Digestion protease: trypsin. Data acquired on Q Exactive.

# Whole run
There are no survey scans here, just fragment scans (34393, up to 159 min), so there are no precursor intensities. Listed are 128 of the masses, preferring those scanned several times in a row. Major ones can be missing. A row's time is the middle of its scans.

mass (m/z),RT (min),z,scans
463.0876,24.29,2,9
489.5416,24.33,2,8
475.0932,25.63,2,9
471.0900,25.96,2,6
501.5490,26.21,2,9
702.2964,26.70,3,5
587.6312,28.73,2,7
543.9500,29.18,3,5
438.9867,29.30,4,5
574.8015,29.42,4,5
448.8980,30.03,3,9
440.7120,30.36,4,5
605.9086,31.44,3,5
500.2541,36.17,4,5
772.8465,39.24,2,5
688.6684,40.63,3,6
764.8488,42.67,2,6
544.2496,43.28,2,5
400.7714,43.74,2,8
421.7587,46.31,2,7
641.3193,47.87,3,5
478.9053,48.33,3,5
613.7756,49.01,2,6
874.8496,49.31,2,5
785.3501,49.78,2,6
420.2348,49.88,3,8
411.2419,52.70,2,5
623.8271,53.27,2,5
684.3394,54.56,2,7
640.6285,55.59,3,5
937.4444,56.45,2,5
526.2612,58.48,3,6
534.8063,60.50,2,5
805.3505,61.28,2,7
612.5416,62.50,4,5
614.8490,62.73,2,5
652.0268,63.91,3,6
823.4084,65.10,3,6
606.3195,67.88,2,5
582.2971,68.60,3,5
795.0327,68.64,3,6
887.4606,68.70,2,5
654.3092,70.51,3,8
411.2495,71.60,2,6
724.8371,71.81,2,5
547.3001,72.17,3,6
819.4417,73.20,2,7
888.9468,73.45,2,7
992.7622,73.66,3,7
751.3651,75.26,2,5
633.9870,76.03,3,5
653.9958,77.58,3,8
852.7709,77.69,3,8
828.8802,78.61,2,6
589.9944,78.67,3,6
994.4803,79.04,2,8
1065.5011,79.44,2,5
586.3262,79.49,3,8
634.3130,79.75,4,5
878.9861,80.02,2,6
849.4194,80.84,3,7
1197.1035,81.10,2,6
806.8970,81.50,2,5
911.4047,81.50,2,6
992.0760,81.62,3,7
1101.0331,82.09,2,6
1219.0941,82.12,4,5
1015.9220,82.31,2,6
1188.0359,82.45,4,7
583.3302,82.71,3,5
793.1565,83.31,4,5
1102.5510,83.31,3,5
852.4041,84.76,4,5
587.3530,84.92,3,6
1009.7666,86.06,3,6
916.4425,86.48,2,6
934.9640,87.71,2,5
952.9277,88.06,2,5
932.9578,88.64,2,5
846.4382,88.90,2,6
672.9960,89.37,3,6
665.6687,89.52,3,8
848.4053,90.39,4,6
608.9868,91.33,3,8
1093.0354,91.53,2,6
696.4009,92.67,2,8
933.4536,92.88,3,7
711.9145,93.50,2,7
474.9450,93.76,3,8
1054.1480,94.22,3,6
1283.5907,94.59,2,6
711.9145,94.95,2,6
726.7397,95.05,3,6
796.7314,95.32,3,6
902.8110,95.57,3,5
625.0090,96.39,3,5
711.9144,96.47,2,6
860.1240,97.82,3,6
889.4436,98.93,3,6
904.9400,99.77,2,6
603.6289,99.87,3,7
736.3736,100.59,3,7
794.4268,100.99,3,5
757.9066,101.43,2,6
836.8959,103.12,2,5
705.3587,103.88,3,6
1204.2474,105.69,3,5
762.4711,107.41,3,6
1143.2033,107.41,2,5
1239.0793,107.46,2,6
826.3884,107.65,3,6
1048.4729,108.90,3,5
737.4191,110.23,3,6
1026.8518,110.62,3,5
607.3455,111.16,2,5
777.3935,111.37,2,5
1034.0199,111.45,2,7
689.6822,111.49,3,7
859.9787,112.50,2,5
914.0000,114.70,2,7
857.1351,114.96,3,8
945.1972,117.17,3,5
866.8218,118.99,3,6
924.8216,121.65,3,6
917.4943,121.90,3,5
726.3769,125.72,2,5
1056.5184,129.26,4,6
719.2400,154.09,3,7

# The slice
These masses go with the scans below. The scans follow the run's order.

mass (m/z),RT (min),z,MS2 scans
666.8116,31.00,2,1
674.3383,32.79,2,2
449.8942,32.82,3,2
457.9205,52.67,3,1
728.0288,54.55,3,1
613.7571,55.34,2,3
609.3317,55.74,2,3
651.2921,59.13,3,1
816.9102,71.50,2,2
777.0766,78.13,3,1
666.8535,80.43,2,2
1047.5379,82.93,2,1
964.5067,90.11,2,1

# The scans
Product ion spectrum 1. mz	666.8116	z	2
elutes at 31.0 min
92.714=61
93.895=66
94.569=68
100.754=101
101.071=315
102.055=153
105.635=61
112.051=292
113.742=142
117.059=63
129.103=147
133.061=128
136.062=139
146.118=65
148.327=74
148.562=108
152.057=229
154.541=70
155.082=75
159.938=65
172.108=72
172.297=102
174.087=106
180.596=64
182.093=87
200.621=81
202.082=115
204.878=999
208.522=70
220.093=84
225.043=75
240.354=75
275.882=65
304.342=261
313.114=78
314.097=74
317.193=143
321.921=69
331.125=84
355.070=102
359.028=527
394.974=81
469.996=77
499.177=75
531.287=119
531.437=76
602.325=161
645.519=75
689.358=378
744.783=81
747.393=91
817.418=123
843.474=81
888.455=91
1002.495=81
ID: NSENAQSAVDAAR (0.99)
Annotation: y3 = 317.193 | y5 = 531.287 | y6 = 602.325 | y7 = 689.358 | y8 = 817.418 | y9 = 888.455 | y10 = 1002.495 | b2 = 202.082 | b3 = 331.125 | b3-H2O = 313.114 | b3-NH3 = 314.097 | b5-NH3 = 499.177 | a2 = 174.087 | Imm-Q = 101.071 | Imm-E = 102.055

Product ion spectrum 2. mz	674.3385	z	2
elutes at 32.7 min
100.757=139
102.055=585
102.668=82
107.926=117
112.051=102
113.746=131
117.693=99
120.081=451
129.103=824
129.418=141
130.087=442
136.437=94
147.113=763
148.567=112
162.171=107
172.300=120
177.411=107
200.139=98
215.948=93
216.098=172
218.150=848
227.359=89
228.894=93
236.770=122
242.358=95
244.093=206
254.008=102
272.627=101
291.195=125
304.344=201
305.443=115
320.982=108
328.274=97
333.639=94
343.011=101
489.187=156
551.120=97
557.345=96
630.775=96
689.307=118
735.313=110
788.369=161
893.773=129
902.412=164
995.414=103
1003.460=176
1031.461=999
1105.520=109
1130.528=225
ID: RGC[Carbamidomethyl]DVTVNEVAK (0.99)
Annotation: y1 = 147.113 | y2 = 218.150 | b4 = 489.187 | b6 = 689.307 | b7 = 788.369 | b8 = 902.412 | b9 = 1031.461 | b10 = 1130.528 | y1-H2O = 129.103 | y1-NH3 = 130.087 | y2-H2O = 200.139 | a9 = 1003.460 | Imm-E = 102.055

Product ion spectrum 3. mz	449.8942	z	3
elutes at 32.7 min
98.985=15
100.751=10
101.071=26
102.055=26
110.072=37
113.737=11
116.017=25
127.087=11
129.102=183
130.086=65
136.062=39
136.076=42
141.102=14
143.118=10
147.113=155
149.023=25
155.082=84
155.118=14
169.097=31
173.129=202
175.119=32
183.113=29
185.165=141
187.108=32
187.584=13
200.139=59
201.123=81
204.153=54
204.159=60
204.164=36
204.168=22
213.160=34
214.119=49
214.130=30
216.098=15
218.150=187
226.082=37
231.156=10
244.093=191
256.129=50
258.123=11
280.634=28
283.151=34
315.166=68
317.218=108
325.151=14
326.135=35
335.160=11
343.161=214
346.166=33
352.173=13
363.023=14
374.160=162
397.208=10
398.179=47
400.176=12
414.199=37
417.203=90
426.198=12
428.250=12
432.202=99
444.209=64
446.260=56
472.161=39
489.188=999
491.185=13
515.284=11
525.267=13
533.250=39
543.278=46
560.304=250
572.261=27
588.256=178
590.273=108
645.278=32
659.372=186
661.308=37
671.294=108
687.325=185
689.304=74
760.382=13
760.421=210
Same neutral mass as scan 2, in a different charge state and at about the same time. The peaks in common include that scan's b4, b6, y1 and y2.
ID: RGC[Carbamidomethyl]DVTVNEVAK (0.99)
Annotation: y1 = 147.113 | y2 = 218.150 | y3 = 317.218 | y4 = 446.260 | y5 = 560.304 | y6 = 659.372 | y7 = 760.421 | b2 = 214.130 | b3 = 374.160 | b3^2 = 187.584 | b4 = 489.188 | b5 = 588.256 | b6 = 689.304 | y1-H2O = 129.102 | y1-NH3 = 130.086 | y2-H2O = 200.139 | y2-NH3 = 201.123 | y4-H2O = 428.250 | y5-NH3 = 543.278 | b4-NH3 = 472.161 | b6-H2O = 671.294 | a3 = 346.166 | a6 = 661.308 | internal-VN = 214.119 | internal-NE-CO = 216.098 | internal-NE-H2O = 226.082 | internal-NE = 244.093 | internal-TVN = 315.166 | internal-VNE-H2O = 325.151 | internal-VNE = 343.161 | internal-NEVA = 414.199 | internal-TVNE = 444.209 | Imm-E = 102.055

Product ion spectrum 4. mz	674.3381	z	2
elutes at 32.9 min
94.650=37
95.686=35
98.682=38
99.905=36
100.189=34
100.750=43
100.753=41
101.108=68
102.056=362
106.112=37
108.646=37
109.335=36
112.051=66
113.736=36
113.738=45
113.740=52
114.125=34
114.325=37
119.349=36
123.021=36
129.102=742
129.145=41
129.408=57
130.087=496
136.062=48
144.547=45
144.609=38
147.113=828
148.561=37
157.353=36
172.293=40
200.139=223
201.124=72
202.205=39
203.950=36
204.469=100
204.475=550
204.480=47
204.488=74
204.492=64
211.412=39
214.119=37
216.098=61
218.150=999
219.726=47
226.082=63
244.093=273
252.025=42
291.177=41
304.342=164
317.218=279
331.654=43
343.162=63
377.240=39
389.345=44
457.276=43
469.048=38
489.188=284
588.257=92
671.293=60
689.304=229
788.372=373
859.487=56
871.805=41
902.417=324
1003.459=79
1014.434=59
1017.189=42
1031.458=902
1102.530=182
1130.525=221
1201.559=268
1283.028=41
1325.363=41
Same precursor as scan 2 and at about the same time. The peaks in common include that scan's b4, b6, b7, b8, b9, b10, y1 and y2.
ID: RGC[Carbamidomethyl]DVTVNEVAK (0.99)
Annotation: y1 = 147.113 | y2 = 218.150 | y3 = 317.218 | y8 = 859.487 | b4 = 489.188 | b5 = 588.257 | b6 = 689.304 | b7 = 788.372 | b8 = 902.417 | b9 = 1031.458 | b10 = 1130.525 | b11 = 1201.559 | y1-H2O = 129.102 | y1-NH3 = 130.087 | y2-H2O = 200.139 | y2-NH3 = 201.124 | b6-H2O = 671.293 | b9-NH3 = 1014.434 | a9 = 1003.459 | a10 = 1102.530 | internal-VN = 214.119 | internal-NE-CO = 216.098 | internal-NE-H2O = 226.082 | internal-NE = 244.093 | internal-VNE = 343.162 | Imm-K = 101.108 | Imm-E = 102.056

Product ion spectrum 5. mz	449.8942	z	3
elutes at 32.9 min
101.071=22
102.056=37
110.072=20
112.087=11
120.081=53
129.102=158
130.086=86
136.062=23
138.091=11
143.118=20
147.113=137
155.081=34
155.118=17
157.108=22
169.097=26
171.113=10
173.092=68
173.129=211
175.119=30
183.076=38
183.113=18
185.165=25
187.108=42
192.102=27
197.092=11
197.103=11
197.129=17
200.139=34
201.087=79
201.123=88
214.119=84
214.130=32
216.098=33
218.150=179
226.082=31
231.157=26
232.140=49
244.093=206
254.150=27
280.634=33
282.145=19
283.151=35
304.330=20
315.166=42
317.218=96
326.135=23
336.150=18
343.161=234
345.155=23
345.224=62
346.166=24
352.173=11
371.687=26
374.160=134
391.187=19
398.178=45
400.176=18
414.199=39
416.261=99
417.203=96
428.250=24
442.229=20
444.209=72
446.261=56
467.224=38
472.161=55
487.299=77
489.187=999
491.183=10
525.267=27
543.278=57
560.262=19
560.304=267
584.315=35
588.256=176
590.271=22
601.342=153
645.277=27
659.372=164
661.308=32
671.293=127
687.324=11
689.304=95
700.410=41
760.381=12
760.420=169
Same precursor as scan 3 and at about the same time. Recurring here: that scan's b6, y1, y2, y3, y4, y5, y6 and y7.
ID: RGC[Carbamidomethyl]DVTVNEVAK (0.99)
Annotation: y1 = 147.113 | y2 = 218.150 | y3 = 317.218 | y4 = 446.261 | y5 = 560.304 | y6 = 659.372 | y7 = 760.420 | b2 = 214.130 | b3 = 374.160 | b4 = 489.187 | b5 = 588.256 | b6 = 689.304 | b6^2 = 345.155 | y1-H2O = 129.102 | y1-NH3 = 130.086 | y2-H2O = 200.139 | y2-NH3 = 201.123 | y4-H2O = 428.250 | y5-NH3 = 543.278 | b2-NH3 = 197.103 | b4-NH3 = 472.161 | b6-H2O = 671.293 | b6-H2O^2 = 336.150 | a3 = 346.166 | a5 = 560.262 | a6 = 661.308 | internal-VA-CO = 143.118 | internal-VA = 171.113 | internal-VN = 214.119 | internal-NE-CO = 216.098 | internal-NE-H2O = 226.082 | internal-NE = 244.093 | internal-TVN = 315.166 | internal-VNE = 343.161 | internal-NEVA = 414.199 | internal-VNEV = 442.229 | internal-TVNE = 444.209 | Imm-E = 102.056 | Imm-R-NH3 = 112.087

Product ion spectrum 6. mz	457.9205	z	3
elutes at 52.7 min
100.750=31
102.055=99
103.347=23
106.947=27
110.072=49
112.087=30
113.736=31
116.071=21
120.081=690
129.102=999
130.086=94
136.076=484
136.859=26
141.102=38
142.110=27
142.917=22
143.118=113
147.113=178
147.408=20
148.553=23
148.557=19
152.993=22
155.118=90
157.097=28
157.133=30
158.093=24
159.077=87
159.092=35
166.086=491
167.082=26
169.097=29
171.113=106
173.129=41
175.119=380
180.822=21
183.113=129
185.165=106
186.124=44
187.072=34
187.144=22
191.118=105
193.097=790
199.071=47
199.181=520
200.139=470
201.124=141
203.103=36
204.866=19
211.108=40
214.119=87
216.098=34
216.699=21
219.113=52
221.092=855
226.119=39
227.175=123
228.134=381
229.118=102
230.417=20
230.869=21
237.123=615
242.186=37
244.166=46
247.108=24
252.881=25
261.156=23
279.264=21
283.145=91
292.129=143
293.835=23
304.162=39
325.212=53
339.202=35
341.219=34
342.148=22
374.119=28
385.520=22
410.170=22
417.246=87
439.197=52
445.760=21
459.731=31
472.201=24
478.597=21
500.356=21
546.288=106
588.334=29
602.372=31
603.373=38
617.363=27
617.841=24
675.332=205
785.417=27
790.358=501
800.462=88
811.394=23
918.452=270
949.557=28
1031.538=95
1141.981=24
ID: ILNLKDEEIER (0.99)
Annotation: y1 = 175.119 | y2 = 304.162 | y3 = 417.246 | y4 = 546.288 | y5 = 675.332 | y6 = 790.358 | y7 = 918.452 | y7^2 = 459.731 | y8 = 1031.538 | b2 = 227.175 | b3 = 341.219 | y1-NH3 = 158.093 | a2 = 199.181 | internal-DEE = 374.119 | Imm-E = 102.055 | Imm-R-NH3 = 112.087

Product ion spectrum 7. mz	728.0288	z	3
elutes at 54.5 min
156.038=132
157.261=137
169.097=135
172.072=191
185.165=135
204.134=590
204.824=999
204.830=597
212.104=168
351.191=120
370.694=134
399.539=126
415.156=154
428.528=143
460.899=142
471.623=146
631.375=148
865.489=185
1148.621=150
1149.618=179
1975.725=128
ID: [Acetyl]-SGNNFEQSKPWPHGTAVVGK (0.90)
Annotation: y2 = 204.134 | y7 = 631.375 | y9 = 865.489 | y11 = 1148.621 | b4 = 415.156 | y11 iso1 = 1149.618

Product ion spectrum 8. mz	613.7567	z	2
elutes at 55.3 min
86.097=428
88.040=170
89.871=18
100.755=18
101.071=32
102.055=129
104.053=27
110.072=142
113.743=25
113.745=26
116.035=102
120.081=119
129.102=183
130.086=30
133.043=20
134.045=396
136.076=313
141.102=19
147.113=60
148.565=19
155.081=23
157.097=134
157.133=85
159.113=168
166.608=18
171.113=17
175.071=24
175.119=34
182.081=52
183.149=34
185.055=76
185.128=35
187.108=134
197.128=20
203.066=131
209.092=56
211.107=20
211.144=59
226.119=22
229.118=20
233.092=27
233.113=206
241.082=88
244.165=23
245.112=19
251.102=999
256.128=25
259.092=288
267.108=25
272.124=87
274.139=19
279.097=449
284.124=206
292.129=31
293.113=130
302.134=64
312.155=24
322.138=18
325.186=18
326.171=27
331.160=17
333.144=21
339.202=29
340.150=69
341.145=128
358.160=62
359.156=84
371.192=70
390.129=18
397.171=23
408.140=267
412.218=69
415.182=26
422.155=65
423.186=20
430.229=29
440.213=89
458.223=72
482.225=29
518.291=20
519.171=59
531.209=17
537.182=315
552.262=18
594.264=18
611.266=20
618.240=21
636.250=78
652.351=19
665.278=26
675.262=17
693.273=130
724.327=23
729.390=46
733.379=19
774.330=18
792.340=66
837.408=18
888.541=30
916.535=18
ID: DYEEVGVDSVD (0.99)
Annotation: y1 = 134.045 | y2 = 233.113 | b2 = 279.097 | b3 = 408.140 | b4 = 537.182 | b5 = 636.250 | b6 = 693.273 | b7 = 792.340 | y1-H2O = 116.035 | y3-H2O = 302.134 | b3-H2O = 390.129 | b4-H2O = 519.171 | b5-H2O = 618.240 | b6-H2O = 675.262 | b7-H2O = 774.330 | a1 = 88.040 | a2 = 251.102 | a6 = 665.278 | internal-VG-CO = 129.102 | internal-VG = 157.097 | internal-SV-CO = 159.113 | internal-DS-CO = 175.071 | internal-DS-H2O = 185.055 | internal-SV = 187.108 | internal-DS = 203.066 | internal-EV-H2O = 211.107 | internal-EV = 229.118 | internal-EE-H2O = 241.082 | internal-EE = 259.092 | internal-GVD = 272.124 | internal-YE = 293.113 | internal-EEV-H2O = 340.150 | internal-EEV = 358.160 | internal-GVDS = 359.156 | internal-VGVD = 371.192 | internal-EEVG = 415.182 | internal-YEE = 422.155 | Imm-E = 102.055 | Imm-Y = 136.076

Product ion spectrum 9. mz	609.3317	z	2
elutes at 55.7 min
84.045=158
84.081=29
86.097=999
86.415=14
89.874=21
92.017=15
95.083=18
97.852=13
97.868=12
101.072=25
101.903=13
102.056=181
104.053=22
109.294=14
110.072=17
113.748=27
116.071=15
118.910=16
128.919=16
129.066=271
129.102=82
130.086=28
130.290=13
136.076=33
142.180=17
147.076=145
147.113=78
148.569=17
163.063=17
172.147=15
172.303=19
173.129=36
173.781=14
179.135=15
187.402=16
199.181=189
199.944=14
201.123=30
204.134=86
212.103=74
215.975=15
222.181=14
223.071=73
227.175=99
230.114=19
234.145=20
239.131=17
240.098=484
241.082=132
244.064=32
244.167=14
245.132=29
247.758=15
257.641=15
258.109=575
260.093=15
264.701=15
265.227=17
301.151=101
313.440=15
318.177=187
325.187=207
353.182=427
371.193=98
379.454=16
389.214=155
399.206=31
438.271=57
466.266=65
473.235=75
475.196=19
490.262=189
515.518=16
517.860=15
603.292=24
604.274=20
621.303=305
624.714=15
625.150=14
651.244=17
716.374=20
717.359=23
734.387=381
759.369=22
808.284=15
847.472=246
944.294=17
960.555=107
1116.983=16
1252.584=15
ID: EQIIIMTANGK (0.99)
Annotation: y1 = 147.113 | y2 = 204.134 | y3 = 318.177 | y4 = 389.214 | y5 = 490.262 | y6 = 621.303 | y7 = 734.387 | y8 = 847.472 | y9 = 960.555 | b2 = 258.109 | b3 = 371.193 | y1-H2O = 129.102 | y1-NH3 = 130.086 | y3-NH3 = 301.151 | y5-NH3 = 473.235 | y6-H2O = 603.292 | y6-NH3 = 604.274 | y7-H2O = 716.374 | y7-NH3 = 717.359 | b2-H2O = 240.098 | b2-NH3 = 241.082 | b3-H2O = 353.182 | b4-H2O = 466.266 | a1 = 102.056 | a2 = 230.114 | internal-II-CO = 199.181 | internal-II = 227.175 | internal-IM = 245.132 | Imm-E-H2O = 84.045 | Imm-K-NH3 = 84.081 | Imm-L/I = 86.097 | Imm-Q = 101.072 | Imm-M = 104.053

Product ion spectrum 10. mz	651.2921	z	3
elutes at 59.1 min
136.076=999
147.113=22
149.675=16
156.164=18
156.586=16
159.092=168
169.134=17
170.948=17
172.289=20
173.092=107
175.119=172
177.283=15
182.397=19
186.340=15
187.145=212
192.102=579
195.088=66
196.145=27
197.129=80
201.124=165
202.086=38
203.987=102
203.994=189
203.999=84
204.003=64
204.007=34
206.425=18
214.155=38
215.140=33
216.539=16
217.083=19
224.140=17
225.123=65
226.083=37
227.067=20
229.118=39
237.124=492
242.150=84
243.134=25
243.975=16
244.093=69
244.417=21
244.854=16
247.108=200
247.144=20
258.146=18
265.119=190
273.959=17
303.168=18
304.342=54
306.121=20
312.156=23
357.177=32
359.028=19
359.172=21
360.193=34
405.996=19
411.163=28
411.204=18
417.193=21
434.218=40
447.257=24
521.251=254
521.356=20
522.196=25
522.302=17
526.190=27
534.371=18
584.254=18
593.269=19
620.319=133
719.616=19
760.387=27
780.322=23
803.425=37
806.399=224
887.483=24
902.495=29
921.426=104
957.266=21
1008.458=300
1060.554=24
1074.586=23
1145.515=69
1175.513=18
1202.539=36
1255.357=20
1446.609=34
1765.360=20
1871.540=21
ID: YTIQDEGHSDWVSC[Carbamidomethyl]VR (0.99)
Annotation: y1 = 175.119 | y3 = 434.218 | y4 = 521.251 | y5 = 620.319 | y6 = 806.399 | y7 = 921.426 | y8 = 1008.458 | y9 = 1145.515 | y10 = 1202.539 | y12 = 1446.609 | b2 = 265.119 | y3-NH3 = 417.193 | b2-H2O = 247.108 | b3-H2O = 360.193 | a2 = 237.124 | internal-TI-CO = 187.145 | internal-GH = 195.088 | internal-TI-H2O = 197.129 | internal-IQ-CO = 214.155 | internal-TI = 215.140 | internal-IQ = 242.150 | internal-QD = 244.093 | internal-IQD = 357.177 | internal-EGHS = 411.163 | Imm-Y = 136.076 | Imm-W = 159.092

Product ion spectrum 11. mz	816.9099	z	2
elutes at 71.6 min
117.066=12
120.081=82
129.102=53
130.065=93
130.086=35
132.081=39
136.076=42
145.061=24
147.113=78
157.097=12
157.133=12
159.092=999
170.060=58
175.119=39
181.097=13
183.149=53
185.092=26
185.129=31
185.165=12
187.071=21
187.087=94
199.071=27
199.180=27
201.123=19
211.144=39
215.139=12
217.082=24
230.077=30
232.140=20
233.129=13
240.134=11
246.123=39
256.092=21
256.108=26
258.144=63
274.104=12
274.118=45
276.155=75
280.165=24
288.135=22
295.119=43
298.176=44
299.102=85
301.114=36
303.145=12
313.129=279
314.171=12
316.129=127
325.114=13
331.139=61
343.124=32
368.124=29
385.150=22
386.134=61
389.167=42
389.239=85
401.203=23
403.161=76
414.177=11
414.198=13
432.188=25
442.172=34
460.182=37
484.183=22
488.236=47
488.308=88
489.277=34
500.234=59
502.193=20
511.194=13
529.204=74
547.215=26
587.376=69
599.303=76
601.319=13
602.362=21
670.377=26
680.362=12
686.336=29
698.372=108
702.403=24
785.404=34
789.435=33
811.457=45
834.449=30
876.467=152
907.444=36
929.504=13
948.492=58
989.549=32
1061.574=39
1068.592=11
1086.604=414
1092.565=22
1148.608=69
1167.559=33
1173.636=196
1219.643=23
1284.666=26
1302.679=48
ID: no peptide assigned

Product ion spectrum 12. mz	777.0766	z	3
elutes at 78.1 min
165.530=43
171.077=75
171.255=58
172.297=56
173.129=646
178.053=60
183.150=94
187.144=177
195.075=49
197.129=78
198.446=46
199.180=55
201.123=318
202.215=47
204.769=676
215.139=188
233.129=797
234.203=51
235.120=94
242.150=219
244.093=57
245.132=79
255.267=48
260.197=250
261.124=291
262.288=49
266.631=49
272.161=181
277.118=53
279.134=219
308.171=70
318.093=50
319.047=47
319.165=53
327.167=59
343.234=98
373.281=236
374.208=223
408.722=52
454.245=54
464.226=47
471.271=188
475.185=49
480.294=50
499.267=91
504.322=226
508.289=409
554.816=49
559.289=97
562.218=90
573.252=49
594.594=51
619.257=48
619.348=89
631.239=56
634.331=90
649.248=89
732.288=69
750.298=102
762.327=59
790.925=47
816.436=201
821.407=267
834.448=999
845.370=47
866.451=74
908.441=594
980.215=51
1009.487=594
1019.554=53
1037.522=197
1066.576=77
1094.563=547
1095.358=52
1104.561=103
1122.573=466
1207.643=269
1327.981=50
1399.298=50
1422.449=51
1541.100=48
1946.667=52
ID: SIAVHPTQPYILTSSDDMLIK (0.99)
Annotation: y2 = 260.197 | y3 = 373.281 | y3^2 = 187.144 | y4 = 504.322 | y5 = 619.348 | y7 = 821.407 | y8 = 908.441 | y9 = 1009.487 | y10 = 1122.573 | b2 = 201.123 | b3 = 272.161 | b5 = 508.289 | b8 = 834.448 | b10 = 1094.563 | b11 = 1207.643 | y10-H2O = 1104.561 | b8-H2O = 816.436 | b8-H2O^2 = 408.722 | a2 = 173.129 | a5 = 480.294 | a10 = 1066.576 | internal-LT-H2O = 197.129 | internal-LT = 215.139 | internal-PY-CO = 233.129 | internal-HP = 235.120 | internal-ML = 245.132 | internal-PY = 261.124 | internal-AVH = 308.171 | internal-SDD = 318.093 | internal-PTQ = 327.167 | internal-PYI = 374.208 | internal-HPTQ = 464.226 | internal-DDML = 475.185

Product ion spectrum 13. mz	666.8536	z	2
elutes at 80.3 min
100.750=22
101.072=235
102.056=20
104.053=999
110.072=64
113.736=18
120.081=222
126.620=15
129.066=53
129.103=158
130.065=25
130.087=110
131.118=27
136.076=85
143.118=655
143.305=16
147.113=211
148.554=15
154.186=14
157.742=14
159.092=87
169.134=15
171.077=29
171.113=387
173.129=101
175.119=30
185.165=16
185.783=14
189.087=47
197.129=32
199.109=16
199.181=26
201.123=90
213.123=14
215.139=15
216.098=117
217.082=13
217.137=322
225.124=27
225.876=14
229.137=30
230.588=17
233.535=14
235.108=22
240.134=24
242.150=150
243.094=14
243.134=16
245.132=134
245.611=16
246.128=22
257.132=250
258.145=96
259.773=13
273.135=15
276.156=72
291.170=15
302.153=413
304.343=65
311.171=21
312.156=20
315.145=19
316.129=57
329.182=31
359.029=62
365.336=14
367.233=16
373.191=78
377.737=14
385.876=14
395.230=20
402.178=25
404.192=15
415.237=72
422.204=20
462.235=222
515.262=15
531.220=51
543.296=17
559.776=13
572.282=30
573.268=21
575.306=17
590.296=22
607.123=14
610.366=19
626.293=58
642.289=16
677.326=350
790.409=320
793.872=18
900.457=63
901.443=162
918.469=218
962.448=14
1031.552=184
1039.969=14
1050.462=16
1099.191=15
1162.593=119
ID: GIMLQISQWEK (0.99)
Annotation: y1 = 147.113 | y2 = 276.156 | y3 = 462.235 | y4 = 590.296 | y5 = 677.326 | y6 = 790.409 | y7 = 918.469 | y8 = 1031.552 | y9 = 1162.593 | b2 = 171.113 | b3 = 302.153 | b4 = 415.237 | b5 = 543.296 | y1-H2O = 129.103 | y1-NH3 = 130.087 | y2-H2O = 258.145 | y4-H2O = 572.282 | y4-NH3 = 573.268 | y7-H2O = 900.457 | y7-NH3 = 901.443 | a2 = 143.118 | internal-IS-CO = 173.129 | internal-IS = 201.123 | internal-SQ = 216.098 | internal-IM-CO = 217.137 | internal-LQ = 242.150 | internal-IM = 245.132 | internal-QIS-H2O = 311.171 | internal-QW = 315.145 | internal-WE = 316.129 | internal-QIS = 329.182 | internal-MLQ = 373.191 | internal-SQW = 402.178 | internal-ISQW = 515.262 | internal-SQWE = 531.220 | Imm-Q = 101.072 | Imm-E = 102.056 | Imm-M = 104.053 | Imm-W = 159.092

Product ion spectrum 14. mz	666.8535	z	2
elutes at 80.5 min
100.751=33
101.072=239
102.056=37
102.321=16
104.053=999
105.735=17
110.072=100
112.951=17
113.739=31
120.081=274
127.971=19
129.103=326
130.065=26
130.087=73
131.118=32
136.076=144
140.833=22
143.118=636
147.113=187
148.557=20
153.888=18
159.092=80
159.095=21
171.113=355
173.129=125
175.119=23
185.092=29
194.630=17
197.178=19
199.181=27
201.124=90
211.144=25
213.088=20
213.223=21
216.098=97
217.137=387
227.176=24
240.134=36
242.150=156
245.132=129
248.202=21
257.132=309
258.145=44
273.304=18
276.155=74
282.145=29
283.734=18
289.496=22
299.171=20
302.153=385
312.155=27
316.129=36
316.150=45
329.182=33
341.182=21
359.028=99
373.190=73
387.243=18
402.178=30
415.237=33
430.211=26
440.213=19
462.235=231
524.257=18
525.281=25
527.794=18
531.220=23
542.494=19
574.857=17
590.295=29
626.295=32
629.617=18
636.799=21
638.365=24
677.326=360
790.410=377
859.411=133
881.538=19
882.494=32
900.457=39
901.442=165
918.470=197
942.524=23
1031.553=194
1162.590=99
The same precursor as scan 13 and at about the same time. Recurring here: that scan's y2, y3, y4, y5, y6, y7, y8 and y9.
ID: GIMLQISQWEK (0.99)
Annotation: y1 = 147.113 | y2 = 276.155 | y3 = 462.235 | y4 = 590.295 | y5 = 677.326 | y6 = 790.410 | y7 = 918.470 | y8 = 1031.553 | y9 = 1162.590 | b2 = 171.113 | b3 = 302.153 | b4 = 415.237 | y1-H2O = 129.103 | y1-NH3 = 130.087 | y2-H2O = 258.145 | y7-H2O = 900.457 | y7-NH3 = 901.442 | b5-H2O = 525.281 | b6-H2O = 638.365 | a2 = 143.118 | a4 = 387.243 | internal-IS-CO = 173.129 | internal-IS = 201.124 | internal-SQ = 216.098 | internal-IM-CO = 217.137 | internal-LQ = 242.150 | internal-IM = 245.132 | internal-WE = 316.129 | internal-QIS = 329.182 | internal-MLQ = 373.190 | internal-SQW = 402.178 | internal-SQWE = 531.220 | Imm-Q = 101.072 | Imm-E = 102.056 | Imm-M = 104.053 | Imm-W = 159.092

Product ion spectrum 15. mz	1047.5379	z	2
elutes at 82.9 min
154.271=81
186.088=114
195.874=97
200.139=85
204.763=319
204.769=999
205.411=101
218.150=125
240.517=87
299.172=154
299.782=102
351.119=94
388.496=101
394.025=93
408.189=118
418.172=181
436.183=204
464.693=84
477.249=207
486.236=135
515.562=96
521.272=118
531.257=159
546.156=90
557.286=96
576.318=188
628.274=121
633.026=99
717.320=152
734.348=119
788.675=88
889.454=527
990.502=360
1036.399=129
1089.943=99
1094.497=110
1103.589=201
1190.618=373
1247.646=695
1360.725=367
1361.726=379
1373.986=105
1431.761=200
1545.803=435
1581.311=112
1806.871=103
ID: GGASYINALGSLTGGQAVQMAK (0.99)
Annotation: y2 = 218.150 | y4 = 477.249 | y5 = 576.318 | y9 = 889.454 | y10 = 990.502 | y11 = 1103.589 | y12 = 1190.618 | y13 = 1247.646 | y14 = 1360.725 | y15 = 1431.761 | y16 = 1545.803 | b3 = 186.088 | b5 = 436.183 | b8 = 734.348 | y2-H2O = 200.139 | b5-H2O = 418.172 | b6-H2O = 531.257 | b8-NH3 = 717.320 | a5 = 408.189 | internal-INA = 299.172 | y14 iso1 = 1361.726

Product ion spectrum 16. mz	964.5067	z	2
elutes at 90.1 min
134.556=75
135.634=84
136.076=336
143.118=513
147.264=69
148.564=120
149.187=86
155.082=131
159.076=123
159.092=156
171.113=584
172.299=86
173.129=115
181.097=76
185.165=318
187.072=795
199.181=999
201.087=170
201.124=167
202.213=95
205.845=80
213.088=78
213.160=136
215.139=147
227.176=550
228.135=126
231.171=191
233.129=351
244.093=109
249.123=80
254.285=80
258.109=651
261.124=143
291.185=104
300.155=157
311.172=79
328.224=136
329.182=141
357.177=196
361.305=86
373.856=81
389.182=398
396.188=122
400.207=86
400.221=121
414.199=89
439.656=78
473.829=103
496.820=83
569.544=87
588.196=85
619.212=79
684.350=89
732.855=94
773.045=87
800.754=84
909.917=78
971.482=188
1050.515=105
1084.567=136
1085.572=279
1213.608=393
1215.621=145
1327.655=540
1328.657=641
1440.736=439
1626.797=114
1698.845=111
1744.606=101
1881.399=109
ID: ILTVEDHYLEGGLGEAVL (0.99)
Annotation: y2 = 231.171 | b2 = 227.176 | b3 = 328.224 | b8 = 971.482 | b9 = 1084.567 | b10 = 1213.608 | b12 = 1327.655 | b13 = 1440.736 | b15 = 1626.797 | y2-H2O = 213.160 | a2 = 199.181 | internal-GGL = 228.135 | internal-EGG = 244.093 | internal-GEA = 258.109 | internal-LEG = 300.155 | internal-LEGG = 357.177 | Imm-Y = 136.076 | b12 iso1 = 1328.657

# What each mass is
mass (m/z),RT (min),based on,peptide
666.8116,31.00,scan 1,NSENAQSAVDAAR
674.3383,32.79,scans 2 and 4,RGC[Carbamidomethyl]DVTVNEVAK
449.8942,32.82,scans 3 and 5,RGC[Carbamidomethyl]DVTVNEVAK
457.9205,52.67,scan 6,ILNLKDEEIER
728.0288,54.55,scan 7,[Acetyl]-SGNNFEQSKPWPHGTAVVGK
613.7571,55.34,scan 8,DYEEVGVDSVD
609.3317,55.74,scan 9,EQIIIMTANGK
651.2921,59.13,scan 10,YTIQDEGHSDWVSC[Carbamidomethyl]VR
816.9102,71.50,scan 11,unknown
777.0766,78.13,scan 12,SIAVHPTQPYILTSSDDMLIK
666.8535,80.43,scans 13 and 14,GIMLQISQWEK
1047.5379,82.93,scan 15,GGASYINALGSLTGGQAVQMAK
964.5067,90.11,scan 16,ILTVEDHYLEGGLGEAVL